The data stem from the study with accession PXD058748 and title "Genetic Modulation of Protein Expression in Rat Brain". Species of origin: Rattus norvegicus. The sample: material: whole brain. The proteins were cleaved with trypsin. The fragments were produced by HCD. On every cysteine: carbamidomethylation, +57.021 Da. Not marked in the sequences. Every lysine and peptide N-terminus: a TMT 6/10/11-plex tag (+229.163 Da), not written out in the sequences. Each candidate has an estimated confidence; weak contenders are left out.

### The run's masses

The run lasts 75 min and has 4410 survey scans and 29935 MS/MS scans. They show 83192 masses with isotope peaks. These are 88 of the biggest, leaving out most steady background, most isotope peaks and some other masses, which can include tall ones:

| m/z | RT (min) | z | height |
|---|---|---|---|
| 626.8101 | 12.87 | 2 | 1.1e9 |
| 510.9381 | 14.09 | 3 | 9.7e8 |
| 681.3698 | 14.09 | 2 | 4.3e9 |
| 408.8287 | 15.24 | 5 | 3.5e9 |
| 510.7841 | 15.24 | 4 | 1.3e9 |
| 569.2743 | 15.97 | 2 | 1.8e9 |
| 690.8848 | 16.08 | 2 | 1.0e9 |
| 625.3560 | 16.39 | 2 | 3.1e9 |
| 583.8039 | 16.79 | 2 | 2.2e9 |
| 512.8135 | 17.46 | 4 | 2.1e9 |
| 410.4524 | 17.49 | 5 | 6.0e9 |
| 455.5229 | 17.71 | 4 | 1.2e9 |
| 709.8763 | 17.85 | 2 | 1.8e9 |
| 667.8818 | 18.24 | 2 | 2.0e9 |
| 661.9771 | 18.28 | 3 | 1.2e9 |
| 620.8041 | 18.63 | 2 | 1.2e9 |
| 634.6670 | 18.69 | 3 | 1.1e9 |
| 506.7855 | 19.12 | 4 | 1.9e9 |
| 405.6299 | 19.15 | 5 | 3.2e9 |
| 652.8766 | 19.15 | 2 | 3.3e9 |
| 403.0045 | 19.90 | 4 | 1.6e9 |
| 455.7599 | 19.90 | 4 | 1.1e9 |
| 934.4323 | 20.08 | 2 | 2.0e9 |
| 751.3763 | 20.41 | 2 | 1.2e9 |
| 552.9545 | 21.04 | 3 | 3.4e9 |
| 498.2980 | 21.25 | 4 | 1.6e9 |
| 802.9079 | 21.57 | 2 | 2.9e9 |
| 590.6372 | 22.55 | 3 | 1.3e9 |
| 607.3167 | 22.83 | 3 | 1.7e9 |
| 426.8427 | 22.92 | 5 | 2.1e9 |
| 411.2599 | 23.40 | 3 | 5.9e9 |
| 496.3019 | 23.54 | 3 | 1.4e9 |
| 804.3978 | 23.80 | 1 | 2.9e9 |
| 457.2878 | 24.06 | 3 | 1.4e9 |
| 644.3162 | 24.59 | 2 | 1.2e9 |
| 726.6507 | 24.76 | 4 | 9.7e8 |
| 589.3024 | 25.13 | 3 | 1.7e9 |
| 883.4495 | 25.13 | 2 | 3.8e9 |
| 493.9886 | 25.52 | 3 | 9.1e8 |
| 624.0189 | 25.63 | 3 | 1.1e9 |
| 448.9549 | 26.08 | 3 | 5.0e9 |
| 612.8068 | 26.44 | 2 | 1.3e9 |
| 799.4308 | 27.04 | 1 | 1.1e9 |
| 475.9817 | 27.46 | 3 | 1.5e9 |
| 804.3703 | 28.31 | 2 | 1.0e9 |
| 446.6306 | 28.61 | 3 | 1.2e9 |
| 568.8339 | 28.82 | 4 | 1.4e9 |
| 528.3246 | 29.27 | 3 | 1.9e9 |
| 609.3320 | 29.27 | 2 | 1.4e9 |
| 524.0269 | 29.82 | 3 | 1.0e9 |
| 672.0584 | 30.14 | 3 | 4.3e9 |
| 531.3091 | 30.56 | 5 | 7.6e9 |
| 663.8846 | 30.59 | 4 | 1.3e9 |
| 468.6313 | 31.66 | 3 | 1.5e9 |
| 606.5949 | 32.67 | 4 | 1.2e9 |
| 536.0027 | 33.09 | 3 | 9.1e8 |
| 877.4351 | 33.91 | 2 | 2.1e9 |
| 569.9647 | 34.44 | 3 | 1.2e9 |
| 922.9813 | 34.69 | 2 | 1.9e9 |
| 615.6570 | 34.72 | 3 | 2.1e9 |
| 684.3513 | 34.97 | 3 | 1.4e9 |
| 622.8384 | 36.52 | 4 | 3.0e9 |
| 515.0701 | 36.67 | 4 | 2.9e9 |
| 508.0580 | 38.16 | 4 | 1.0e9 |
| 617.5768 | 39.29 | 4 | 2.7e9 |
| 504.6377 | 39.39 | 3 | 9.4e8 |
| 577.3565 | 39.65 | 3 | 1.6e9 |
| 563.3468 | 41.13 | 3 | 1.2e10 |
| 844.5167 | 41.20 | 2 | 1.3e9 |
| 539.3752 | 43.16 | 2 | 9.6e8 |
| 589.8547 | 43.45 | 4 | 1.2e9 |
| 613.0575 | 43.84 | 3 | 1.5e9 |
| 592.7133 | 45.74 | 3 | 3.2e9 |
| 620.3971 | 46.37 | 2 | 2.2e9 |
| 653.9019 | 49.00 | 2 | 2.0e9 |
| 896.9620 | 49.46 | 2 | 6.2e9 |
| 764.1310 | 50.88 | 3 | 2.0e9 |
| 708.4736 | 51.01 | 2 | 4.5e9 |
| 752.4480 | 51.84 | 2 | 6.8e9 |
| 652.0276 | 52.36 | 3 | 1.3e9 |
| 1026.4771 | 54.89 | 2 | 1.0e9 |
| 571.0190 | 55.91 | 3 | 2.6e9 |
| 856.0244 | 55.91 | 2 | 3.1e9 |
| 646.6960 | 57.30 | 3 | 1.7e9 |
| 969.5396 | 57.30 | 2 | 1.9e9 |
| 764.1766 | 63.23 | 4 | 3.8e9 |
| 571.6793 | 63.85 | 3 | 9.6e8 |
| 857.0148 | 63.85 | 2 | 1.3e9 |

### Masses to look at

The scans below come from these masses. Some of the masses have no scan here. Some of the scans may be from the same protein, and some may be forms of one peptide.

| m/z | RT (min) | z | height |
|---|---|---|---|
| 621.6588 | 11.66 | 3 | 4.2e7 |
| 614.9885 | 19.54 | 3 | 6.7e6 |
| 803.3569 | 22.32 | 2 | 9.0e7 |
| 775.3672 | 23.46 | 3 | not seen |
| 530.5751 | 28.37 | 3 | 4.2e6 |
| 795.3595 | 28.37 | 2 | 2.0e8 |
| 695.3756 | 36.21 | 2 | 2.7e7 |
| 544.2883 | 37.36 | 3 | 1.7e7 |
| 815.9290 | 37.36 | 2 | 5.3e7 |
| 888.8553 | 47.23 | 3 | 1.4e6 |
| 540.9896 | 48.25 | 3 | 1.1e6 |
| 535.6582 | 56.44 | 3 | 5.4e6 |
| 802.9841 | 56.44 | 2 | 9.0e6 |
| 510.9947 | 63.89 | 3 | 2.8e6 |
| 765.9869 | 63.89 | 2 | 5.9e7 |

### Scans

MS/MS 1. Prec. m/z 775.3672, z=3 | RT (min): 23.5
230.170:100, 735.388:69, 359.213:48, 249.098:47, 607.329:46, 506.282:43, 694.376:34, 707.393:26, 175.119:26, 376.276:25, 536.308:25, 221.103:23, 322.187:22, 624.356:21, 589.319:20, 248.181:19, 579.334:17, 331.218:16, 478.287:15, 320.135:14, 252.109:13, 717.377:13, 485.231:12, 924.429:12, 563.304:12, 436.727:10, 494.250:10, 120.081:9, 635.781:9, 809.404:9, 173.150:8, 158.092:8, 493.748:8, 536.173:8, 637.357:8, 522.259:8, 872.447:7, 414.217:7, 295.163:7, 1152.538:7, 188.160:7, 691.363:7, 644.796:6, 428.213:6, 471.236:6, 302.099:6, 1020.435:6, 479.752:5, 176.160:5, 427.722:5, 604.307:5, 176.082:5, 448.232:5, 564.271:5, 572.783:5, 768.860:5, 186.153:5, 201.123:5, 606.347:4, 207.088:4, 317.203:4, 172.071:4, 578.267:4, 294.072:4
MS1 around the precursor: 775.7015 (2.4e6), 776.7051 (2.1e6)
Interpreted peaks:
| m/z | ion |
|---|---|
| 230.17 | whole tag |
| 735.39 | b4 |
| 359.21 | b1 |
| 607.33 | b3 |
| 506.28 | b2 |
| 694.38 | y4 |
| 707.39 | a4 |
| 376.28 | y1 |
| 536.31 | y2 |
| 589.32 | b3-H2O |
| 579.33 | a3 |
| 331.22 | a1 |
| 478.29 | a2 |
| 252.11 | int(HN) |
| 717.38 | b4-H2O |
| 485.23 | b6-NH3^2+ |
| 924.43 | y6 |
| 436.73 | b5^2+ |
| 494.25 | b6^2+ M+1 |
| 120.08 | imm F |
| 635.78 | b9-NH3^2+ |
| 809.40 | y5 |
| 493.75 | b6^2+ |
| 637.36 | y3 |
| 522.26 | b7^2+ |
| 872.45 | b5 |
| 1152.54 | y8 |
| 428.21 | b5-NH3^2+ |
| 302.10 | int(GED) |
| 427.72 | b5-H2O^2+ |
| 172.07 | int(NG) |
| 578.27 | b8-NH3^2+ |
Ranking:
#1 EFTQHNGEDLDDGTCK 99%

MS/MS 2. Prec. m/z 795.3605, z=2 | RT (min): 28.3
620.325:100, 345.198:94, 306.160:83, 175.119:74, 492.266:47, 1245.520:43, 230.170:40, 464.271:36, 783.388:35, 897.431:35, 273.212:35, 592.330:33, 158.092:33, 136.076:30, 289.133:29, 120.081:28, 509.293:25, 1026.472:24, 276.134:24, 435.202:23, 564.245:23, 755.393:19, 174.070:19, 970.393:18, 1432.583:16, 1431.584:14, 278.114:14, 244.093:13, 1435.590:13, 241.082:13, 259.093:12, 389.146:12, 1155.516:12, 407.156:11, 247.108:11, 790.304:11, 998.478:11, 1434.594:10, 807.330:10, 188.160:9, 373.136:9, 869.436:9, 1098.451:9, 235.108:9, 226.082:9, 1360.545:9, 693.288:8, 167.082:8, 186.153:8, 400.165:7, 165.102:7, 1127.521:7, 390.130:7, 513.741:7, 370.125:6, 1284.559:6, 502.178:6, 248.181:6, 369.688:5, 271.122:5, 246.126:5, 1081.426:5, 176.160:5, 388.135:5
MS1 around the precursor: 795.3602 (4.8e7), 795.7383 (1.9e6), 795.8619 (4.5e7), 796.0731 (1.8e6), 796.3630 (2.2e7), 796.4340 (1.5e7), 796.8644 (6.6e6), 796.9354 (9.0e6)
Interpreted peaks:
| m/z | ion |
|---|---|
| 620.33 | b3 |
| 345.20 | b1 |
| 306.16 | y2 |
| 175.12 | y1 |
| 492.27 | b2 |
| 1245.52 | y9 |
| 230.17 | whole tag |
| 464.27 | a2 |
| 783.39 | b4 |
| 897.43 | b5 |
| 592.33 | a3 |
| 158.09 | y1-NH3 |
| 136.08 | imm Y |
| 289.13 | y2-NH3 |
| 120.08 | imm F |
| 1026.47 | b6 |
| 276.13 | int(FQ) |
| 435.20 | y3 |
| 564.25 | y4 |
| 755.39 | a4 |
| 970.39 | y7 |
| 278.11 | int(YN) |
| 244.09 | int(NE) |
| 241.08 | int(EE-H2O) |
| 259.09 | int(EE) |
| 389.15 | int(YNE-H2O) |
| 1155.52 | b7 |
| 407.16 | int(YNE) |
| 790.30 | y6-NH3 |
| 998.48 | a6 |
| 807.33 | y6 |
| 373.14 | int(NEE) |
| 869.44 | a5 |
| 1098.45 | y8 |
| 226.08 | int(NE-H2O) |
| 693.29 | y5 |
| 1127.52 | a7 |
| 390.13 | int(EEM) |
| 370.13 | int(EEE-H2O) |
| 1284.56 | b8 |
| 502.18 | int(NEEE) |
| 1081.43 | y8-NH3 |
| 388.14 | int(EEE) |
Ranking:
#1 DFQYNEEEMR 99%

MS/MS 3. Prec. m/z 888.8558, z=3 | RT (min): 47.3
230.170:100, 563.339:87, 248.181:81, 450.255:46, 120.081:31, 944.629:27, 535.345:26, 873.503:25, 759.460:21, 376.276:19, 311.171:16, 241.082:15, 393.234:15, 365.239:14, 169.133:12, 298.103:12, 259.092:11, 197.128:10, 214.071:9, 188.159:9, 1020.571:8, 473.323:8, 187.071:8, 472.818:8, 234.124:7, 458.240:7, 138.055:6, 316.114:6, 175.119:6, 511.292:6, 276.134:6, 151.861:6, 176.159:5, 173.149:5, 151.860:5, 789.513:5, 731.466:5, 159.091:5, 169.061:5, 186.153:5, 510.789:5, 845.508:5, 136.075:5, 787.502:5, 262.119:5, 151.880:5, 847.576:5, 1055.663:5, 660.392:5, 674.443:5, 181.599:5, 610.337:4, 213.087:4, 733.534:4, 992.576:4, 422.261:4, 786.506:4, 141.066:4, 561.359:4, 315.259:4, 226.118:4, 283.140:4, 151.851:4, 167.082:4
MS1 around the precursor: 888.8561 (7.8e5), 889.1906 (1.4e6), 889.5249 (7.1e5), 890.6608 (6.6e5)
Interpreted peaks:
| m/z | ion |
|---|---|
| 230.17 | whole tag |
| 563.34 | b3 |
| 450.26 | b2 |
| 120.08 | imm F |
| 944.63 | y4 |
| 535.35 | a3 |
| 873.50 | b6 |
| 759.46 | b5 |
| 376.28 | y1 |
| 311.17 | int(PVN) |
| 393.23 | b1 |
| 365.24 | a1 |
| 169.13 | int(PV-CO) |
| 197.13 | int(PV) |
| 1020.57 | b7 |
| 473.32 | y4^2+ M+1 |
| 472.82 | y4^2+ |
| 234.12 | int(NF-CO) |
| 458.24 | int(PVNF) |
| 276.13 | int(FQ) |
| 731.47 | a5 |
| 845.51 | a6 |
| 136.08 | imm Y |
| 262.12 | int(NF) |
| 847.58 | y3 |
| 1055.66 | y5-NH3 |
| 660.39 | b4 |
| 733.53 | y2 |
| 992.58 | a7 |
| 422.26 | a2 |
| 226.12 | int(QP) |
Ranking:
#1 YGLPVNFQAM(ox)LLQPNKK 99%

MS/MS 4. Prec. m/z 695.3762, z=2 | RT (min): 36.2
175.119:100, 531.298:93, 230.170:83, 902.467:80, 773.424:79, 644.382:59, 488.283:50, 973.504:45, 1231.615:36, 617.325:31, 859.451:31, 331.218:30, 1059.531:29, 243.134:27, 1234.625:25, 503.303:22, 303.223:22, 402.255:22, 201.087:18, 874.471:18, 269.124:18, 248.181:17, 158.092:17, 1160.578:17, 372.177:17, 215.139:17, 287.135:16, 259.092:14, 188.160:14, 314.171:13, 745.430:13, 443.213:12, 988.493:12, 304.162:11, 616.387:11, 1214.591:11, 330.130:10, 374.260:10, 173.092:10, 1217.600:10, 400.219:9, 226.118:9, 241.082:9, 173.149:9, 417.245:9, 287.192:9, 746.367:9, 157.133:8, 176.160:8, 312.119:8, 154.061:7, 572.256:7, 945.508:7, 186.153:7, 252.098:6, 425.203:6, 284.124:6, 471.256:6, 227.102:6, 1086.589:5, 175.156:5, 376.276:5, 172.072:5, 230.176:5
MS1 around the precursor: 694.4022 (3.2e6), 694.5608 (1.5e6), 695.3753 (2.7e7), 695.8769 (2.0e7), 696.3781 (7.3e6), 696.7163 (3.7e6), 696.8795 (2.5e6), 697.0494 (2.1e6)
Interpreted peaks:
| m/z | ion |
|---|---|
| 175.12 | y1 |
| 531.30 | b3 |
| 230.17 | whole tag |
| 902.47 | b6 |
| 773.42 | b5 |
| 644.38 | b4 |
| 488.28 | y4 |
| 973.50 | b7 |
| 617.33 | y5 |
| 859.45 | y7 |
| 331.22 | b1 |
| 1059.53 | y9 |
| 243.13 | int(EL) |
| 503.30 | a3 |
| 303.22 | a1 |
| 402.26 | b2 |
| 201.09 | int(AE) |
| 874.47 | a6 |
| 158.09 | y1-NH3 |
| 372.18 | int(ELE) |
| 215.14 | int(EL-CO) |
| 287.14 | y2-NH3 |
| 259.09 | int(EE) |
| 314.17 | int(AEL) |
| 745.43 | a5 |
| 443.21 | int(AELE) |
| 988.49 | y8 |
| 304.16 | y2 |
| 616.39 | a4 |
| 330.13 | int(EEA) |
| 374.26 | a2 |
| 173.09 | int(AE-CO) |
| 400.22 | y3-NH3 |
| 241.08 | int(EE-H2O) |
| 417.25 | y3 |
| 746.37 | y6 |
| 312.12 | int(EEA-H2O) |
| 945.51 | a7 |
| 471.26 | y4-NH3 |
| 1086.59 | b8 |
Ranking:
#1 TAELEEALER 99%

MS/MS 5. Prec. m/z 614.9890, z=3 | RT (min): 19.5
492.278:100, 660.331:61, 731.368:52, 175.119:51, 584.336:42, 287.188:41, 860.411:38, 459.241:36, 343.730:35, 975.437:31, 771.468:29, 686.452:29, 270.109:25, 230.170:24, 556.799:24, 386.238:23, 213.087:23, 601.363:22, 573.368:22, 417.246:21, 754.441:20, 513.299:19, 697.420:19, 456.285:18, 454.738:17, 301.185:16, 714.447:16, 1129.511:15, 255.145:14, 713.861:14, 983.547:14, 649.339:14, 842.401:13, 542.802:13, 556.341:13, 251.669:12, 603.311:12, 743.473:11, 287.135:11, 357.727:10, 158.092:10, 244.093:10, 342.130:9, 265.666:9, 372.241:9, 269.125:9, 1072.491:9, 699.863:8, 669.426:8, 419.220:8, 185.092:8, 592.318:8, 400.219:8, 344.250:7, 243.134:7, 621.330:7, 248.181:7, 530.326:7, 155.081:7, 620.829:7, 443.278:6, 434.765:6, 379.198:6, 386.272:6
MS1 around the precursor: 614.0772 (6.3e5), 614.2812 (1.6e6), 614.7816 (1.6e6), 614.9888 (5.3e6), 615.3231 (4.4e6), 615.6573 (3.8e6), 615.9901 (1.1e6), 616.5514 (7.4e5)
Interpreted peaks:
| m/z | ion |
|---|---|
| 492.28 | b8^2+ |
| 660.33 | y6 |
| 731.37 | y7 |
| 175.12 | y1 |
| 584.34 | b4-NH3 |
| 860.41 | y8 |
| 975.44 | y9 |
| 771.47 | b6 |
| 686.45 | a5 |
| 270.11 | int(GPD) |
| 230.17 | whole tag |
| 556.80 | b9^2+ |
| 386.24 | b6^2+ |
| 213.09 | int(PD) |
| 601.36 | b4 |
| 573.37 | a4 |
| 417.25 | y3 |
| 754.44 | b6-NH3 |
| 513.30 | b3-NH3 |
| 697.42 | b5-NH3 |
| 301.19 | b4^2+ |
| 714.45 | b5 |
| 1129.51 | y11 |
| 713.86 | b13^2+ |
| 983.55 | b8 |
| 649.34 | b12^2+ |
| 842.40 | y8-H2O |
| 603.31 | y5 |
| 743.47 | a6 |
| 287.14 | y2-NH3 |
| 357.73 | b5^2+ |
| 158.09 | y1-NH3 |
| 244.09 | int(GGE) |
| 342.13 | int(PDE) |
| 265.67 | b3^2+ |
| 1072.49 | y10 |
| 185.09 | int(PD-CO) |
| 592.32 | b10^2+ |
| 400.22 | y3-NH3 |
| 243.13 | int(EL) |
| 621.33 | b11^2+ M+1 |
| 530.33 | b3 |
| 155.08 | int(GP) |
| 620.83 | b11^2+ |
| 434.77 | b7^2+ |
| 386.27 | b1 |
Ranking:
#1 RGSALGPDEAGGELER 99%

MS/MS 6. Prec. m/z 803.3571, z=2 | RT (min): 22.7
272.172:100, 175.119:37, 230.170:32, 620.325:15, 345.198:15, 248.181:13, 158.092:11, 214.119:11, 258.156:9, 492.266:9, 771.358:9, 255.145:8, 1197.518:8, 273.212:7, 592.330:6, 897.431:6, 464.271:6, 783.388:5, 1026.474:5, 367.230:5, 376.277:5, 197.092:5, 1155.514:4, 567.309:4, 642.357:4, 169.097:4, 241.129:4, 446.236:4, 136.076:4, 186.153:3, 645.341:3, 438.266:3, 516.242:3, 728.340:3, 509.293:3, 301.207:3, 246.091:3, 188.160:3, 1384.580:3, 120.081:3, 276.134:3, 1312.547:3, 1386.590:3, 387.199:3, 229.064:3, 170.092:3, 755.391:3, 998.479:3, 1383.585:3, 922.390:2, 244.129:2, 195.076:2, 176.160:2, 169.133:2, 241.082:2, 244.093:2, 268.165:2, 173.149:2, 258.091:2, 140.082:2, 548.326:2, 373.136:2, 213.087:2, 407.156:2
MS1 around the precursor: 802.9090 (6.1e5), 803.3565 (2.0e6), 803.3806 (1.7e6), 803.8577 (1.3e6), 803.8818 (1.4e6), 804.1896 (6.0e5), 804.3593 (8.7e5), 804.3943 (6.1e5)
Compared with scan 2, the neutral mass is about 15.99 Da heavier. Recurring here: that scan's b1, b2, b3, b4, b5, b6, b7 and y1.
Interpreted peaks:
| m/z | ion |
|---|---|
| 175.12 | y1 |
| 230.17 | whole tag |
| 620.33 | b3 |
| 345.20 | b1 |
| 158.09 | y1-NH3 |
| 258.16 | y2-CH4SO |
| 492.27 | b2 |
| 771.36 | precursor-CH4SO^2+ |
| 1197.52 | y9-CH4SO |
| 592.33 | a3 |
| 897.43 | b5 |
| 464.27 | a2 |
| 783.39 | b4 |
| 1026.47 | b6 |
| 1155.51 | b7 |
| 136.08 | imm Y |
| 516.24 | y4-CH4SO |
| 120.08 | imm F |
| 387.20 | y3-CH4SO |
| 755.39 | a4 |
| 998.48 | a6 |
| 922.39 | y7-CH4SO |
| 373.14 | int(NEE) |
| 407.16 | int(YNE) |
Ranking:
#1 DFQYNEEEM(ox)R 99%

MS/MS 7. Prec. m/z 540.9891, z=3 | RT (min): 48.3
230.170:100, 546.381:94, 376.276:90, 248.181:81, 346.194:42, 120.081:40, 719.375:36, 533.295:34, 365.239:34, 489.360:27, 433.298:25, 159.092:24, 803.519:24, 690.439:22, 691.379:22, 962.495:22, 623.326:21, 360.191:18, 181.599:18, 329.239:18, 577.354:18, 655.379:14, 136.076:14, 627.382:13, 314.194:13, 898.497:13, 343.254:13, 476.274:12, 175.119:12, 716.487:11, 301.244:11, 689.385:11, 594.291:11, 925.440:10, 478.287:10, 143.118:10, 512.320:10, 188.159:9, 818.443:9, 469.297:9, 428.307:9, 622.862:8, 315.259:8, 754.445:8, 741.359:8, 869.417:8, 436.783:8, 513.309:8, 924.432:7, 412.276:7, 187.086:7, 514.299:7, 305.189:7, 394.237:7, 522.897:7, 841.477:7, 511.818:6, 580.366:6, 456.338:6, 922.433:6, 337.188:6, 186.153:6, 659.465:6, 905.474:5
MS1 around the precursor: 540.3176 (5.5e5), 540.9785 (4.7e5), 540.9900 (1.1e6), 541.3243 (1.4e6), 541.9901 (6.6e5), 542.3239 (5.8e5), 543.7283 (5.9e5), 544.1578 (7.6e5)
Interpreted peaks:
| m/z | ion |
|---|---|
| 230.17 | whole tag |
| 546.38 | y3 |
| 376.28 | y1 |
| 719.38 | b4 |
| 533.30 | b3 |
| 489.36 | y2 |
| 159.09 | imm W |
| 803.52 | y6 |
| 691.38 | a4 |
| 962.50 | b7 |
| 329.24 | b1 |
| 655.38 | b4-CH4SO |
| 898.50 | b7-CH4SO |
| 476.27 | b2 |
| 716.49 | y5 |
| 301.24 | a1 |
| 818.44 | b5 |
| 469.30 | b3-CH4SO |
| 754.45 | b5-CH4SO |
| 412.28 | b2-CH4SO |
| 841.48 | b6-CH4SO |
| 659.47 | y4 |
| 905.47 | b6 |
Ranking:
#1 VM(ox)GWVSGLGLK 99%

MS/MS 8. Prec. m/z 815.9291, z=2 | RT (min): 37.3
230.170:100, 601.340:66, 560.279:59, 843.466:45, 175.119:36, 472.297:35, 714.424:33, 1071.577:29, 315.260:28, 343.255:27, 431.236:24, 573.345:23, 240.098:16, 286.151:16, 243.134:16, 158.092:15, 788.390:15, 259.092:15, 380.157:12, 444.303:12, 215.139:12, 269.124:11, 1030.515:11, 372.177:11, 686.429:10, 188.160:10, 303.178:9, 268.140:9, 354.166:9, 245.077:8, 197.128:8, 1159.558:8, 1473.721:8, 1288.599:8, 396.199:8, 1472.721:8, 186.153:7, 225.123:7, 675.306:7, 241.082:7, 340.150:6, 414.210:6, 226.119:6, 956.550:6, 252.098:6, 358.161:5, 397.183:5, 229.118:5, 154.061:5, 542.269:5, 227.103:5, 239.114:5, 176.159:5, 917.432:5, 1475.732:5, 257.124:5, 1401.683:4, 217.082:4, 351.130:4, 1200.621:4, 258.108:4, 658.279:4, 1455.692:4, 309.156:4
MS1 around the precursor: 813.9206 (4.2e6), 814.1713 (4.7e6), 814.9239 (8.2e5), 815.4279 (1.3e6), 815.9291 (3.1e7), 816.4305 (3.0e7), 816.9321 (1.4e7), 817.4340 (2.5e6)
Interpreted peaks:
| m/z | ion |
|---|---|
| 230.17 | whole tag |
| 601.34 | b3 |
| 560.28 | y4 |
| 843.47 | b5 |
| 175.12 | y1 |
| 472.30 | b2 |
| 714.42 | b4 |
| 1071.58 | b7 |
| 315.26 | a1 |
| 343.26 | b1 |
| 431.24 | y3 |
| 573.35 | a3 |
| 240.10 | int(EQ-H2O) |
| 286.15 | y2-NH3 |
| 243.13 | int(EL) |
| 158.09 | y1-NH3 |
| 788.39 | y6 |
| 259.09 | int(EE) |
| 444.30 | a2 |
| 215.14 | int(EL-CO) |
| 1030.52 | y8 |
| 372.18 | int(EEL) |
| 686.43 | a4 |
| 303.18 | y2 |
| 354.17 | int(EEL-H2O) |
| 245.08 | int(DE) |
| 1159.56 | y9 |
| 1288.60 | y10 |
| 225.12 | int(EL-H2O) |
| 675.31 | y5 |
| 241.08 | int(EE-H2O) |
| 340.15 | int(ELD-H2O) |
| 414.21 | y3-NH3 |
| 956.55 | b6 |
| 358.16 | int(ELD) |
| 229.12 | int(LD) |
| 542.27 | y4-H2O |
| 917.43 | y7 |
| 257.12 | int(QQ) |
| 217.08 | int(DE-CO) |
| 1200.62 | b8 |
| 258.11 | int(EQ) |
| 658.28 | y5-NH3 |
Ranking:
#1 LEELELDEQQR 99%

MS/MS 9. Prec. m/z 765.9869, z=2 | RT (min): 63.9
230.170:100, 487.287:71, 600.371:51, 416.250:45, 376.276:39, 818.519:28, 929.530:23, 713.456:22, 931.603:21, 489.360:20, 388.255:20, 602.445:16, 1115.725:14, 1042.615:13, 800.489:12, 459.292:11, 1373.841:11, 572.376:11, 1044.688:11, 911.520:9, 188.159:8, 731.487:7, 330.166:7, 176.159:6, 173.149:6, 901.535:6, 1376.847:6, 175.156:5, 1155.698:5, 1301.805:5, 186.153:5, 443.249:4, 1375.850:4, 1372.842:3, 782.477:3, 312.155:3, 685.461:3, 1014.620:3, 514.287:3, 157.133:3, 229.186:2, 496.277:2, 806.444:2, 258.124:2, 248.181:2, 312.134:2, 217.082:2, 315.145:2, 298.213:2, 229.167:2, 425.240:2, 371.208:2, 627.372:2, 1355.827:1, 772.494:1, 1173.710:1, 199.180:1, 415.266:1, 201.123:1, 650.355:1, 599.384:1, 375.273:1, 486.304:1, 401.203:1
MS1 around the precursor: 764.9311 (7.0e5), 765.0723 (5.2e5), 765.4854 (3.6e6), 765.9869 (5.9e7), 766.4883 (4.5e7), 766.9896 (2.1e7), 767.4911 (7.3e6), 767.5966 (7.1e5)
Interpreted peaks:
| m/z | ion |
|---|---|
| 230.17 | whole tag |
| 487.29 | b2 |
| 600.37 | b3 |
| 416.25 | b1 |
| 376.28 | y1 |
| 818.52 | y5 |
| 929.53 | b6 |
| 713.46 | b4 |
| 931.60 | y6 |
| 489.36 | y2 |
| 388.26 | a1 |
| 602.45 | y3 |
| 1115.73 | y8 |
| 1042.62 | b7 |
| 800.49 | b5 |
| 459.29 | a2 |
| 572.38 | a3 |
| 1044.69 | y7 |
| 911.52 | b6-H2O |
| 731.49 | y4 |
| 330.17 | int(ISE) |
| 901.54 | a6 |
| 1155.70 | b8 |
| 443.25 | int(IISE) |
| 782.48 | b5-H2O |
| 312.16 | int(ISE-H2O) |
| 685.46 | a4 |
| 1014.62 | a7 |
| 217.08 | int(SE) |
| 298.21 | int(AII) |
| 772.49 | a5 |
| 201.12 | int(IS) |
Ranking:
#1 WAIISELLK 99%

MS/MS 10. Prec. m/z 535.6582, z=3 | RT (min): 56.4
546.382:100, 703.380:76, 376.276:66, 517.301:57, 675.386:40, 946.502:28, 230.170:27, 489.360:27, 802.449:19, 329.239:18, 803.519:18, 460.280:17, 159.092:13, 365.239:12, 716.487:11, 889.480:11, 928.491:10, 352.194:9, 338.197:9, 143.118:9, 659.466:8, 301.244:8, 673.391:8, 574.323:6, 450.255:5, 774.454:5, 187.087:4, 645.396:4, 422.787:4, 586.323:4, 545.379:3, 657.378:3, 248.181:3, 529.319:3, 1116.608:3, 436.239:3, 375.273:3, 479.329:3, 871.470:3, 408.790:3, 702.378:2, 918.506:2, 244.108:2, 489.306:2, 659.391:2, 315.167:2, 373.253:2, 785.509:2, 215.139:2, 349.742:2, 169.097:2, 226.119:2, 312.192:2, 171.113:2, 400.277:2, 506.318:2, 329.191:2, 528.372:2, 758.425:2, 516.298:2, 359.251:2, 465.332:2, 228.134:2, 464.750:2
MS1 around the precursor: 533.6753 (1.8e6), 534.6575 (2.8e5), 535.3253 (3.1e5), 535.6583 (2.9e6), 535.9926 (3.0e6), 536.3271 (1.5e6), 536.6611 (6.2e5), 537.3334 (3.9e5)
Against scan 7, the neutral mass is about 15.99 Da lighter. Shared peaks include scan 7's b1, y1, y2, y3, y4, y5 and y6. Shifted by that mass: that scan's b2 to 460.28, b3 to 517.30, b4 to 703.38, b5 to 802.45, b6 to 889.48.
Interpreted peaks:
| m/z | ion |
|---|---|
| 546.38 | y3 |
| 703.38 | b4 |
| 376.28 | y1 |
| 517.30 | b3 |
| 675.39 | a4 |
| 946.50 | b7 |
| 230.17 | whole tag |
| 489.36 | y2 |
| 802.45 | b5 |
| 329.24 | b1 |
| 803.52 | y6 |
| 460.28 | b2 |
| 159.09 | imm W |
| 716.49 | y5 |
| 889.48 | b6 |
| 928.49 | b7-H2O |
| 143.12 | int(GL-CO) |
| 659.47 | y4 |
| 301.24 | a1 |
| 774.45 | a5 |
| 1116.61 | b9 |
| 871.47 | b6-H2O |
| 918.51 | a7 |
| 244.11 | int(GW) |
| 489.31 | a3 |
| 315.17 | int(SGLG) |
| 785.51 | y6-H2O |
| 171.11 | int(GL) |
| 528.37 | y3-H2O |
| 359.25 | y1-NH3 |
| 228.13 | int(GLG) |
Ranking:
#1 VMGWVSGLGLK 99%

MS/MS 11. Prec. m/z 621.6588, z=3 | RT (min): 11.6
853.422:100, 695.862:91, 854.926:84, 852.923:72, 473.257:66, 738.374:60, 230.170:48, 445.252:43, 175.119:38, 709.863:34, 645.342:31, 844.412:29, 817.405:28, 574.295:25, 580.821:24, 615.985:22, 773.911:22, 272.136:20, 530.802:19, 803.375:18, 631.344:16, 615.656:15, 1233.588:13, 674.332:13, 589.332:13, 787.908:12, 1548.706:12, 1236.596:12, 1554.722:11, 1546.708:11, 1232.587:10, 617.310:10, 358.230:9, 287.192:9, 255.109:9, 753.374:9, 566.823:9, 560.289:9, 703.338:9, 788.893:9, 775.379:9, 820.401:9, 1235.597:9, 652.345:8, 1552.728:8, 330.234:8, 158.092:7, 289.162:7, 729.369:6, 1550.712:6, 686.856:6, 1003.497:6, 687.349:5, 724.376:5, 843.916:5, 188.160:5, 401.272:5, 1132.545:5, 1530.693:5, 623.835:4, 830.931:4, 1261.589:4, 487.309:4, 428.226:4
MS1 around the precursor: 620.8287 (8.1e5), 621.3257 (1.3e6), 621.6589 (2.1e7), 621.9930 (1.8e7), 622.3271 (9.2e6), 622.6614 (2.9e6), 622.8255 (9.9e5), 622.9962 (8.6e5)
Interpreted peaks:
| m/z | ion |
|---|---|
| 695.86 | y11^2+ |
| 473.26 | b3 |
| 738.37 | b11^2+ |
| 230.17 | whole tag |
| 445.25 | y4 |
| 175.12 | y1 |
| 709.86 | b10^2+ |
| 645.34 | b9^2+ |
| 574.30 | y5 |
| 580.82 | b8^2+ |
| 615.99 | precursor-NH3^3+ |
| 272.14 | y2-NH3 |
| 530.80 | y7^2+ |
| 803.38 | b7 |
| 615.66 | precursor-H2O^3+ |
| 674.33 | b6 |
| 787.91 | b12^2+ |
| 617.31 | b5 |
| 358.23 | b2 |
| 287.19 | b1 |
| 753.37 | y12^2+ |
| 560.29 | b4 |
| 703.34 | y6 |
| 788.89 | y13^2+ |
| 775.38 | a7 |
| 652.35 | y10^2+ |
| 330.23 | a2 |
| 158.09 | y1-NH3 |
| 289.16 | y2 |
| 729.37 | b11-H2O^2+ |
| 686.86 | y11-H2O^2+ |
| 687.35 | y11-NH3^2+ |
| 623.84 | y9^2+ |
| 487.31 | int(EK) |
| 428.23 | y4-NH3 |
Ranking:
#1 GADSGGEKEEGVNR 99%

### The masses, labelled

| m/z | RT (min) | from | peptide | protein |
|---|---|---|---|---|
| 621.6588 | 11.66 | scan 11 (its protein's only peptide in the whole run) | GADSGGEKEEGVNR | Pbdc1 (rests on one peptide) |
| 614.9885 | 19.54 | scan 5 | RGSALGPDEAGGELER | Ppfia3 |
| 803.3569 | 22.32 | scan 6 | DFQYNEEEM(ox)R | Atp6v1c1 |
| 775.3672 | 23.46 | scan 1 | EFTQHNGEDLDDGTCK | Camsap1 |
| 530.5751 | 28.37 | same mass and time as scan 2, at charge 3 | DFQYNEEEMR | Atp6v1c1 |
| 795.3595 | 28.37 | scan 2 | DFQYNEEEMR | Atp6v1c1 |
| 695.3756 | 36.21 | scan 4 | TAELEEALER | Ppfia3 |
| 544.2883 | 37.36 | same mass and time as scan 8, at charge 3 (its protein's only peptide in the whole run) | LEELELDEQQR | Map2k1 (rests on one peptide) |
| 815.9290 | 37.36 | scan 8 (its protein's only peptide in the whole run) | LEELELDEQQR | Map2k1 (rests on one peptide) |
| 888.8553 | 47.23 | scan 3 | YGLPVNFQAM(ox)LLQPNKK | Atp6v1c1 |
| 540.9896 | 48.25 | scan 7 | VM(ox)GWVSGLGLK | Ppfia3 |
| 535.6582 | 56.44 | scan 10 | VMGWVSGLGLK | Ppfia3 |
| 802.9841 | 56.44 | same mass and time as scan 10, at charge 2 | VMGWVSGLGLK | Ppfia3 |
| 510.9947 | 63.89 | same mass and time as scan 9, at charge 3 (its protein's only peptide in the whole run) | WAIISELLK | Mt-nd2 (rests on one peptide) |
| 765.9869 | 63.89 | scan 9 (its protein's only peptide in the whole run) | WAIISELLK | Mt-nd2 (rests on one peptide) |

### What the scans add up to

- Scans 2, 3 and 6: 2 peptides of V-type proton ATPase subunit C 1 (Atp6v1c1, Q5FVI6). These scans cover residues 250-259 and 310-326 of its 382 residues.
- Scans 4, 5, 7 and 10: 3 peptides of PTPRF interacting protein alpha 3 (Ppfia3, A0A8I5XV57). These scans cover residues 15-30, 235-244 and 1035-1045 of its 1183 residues.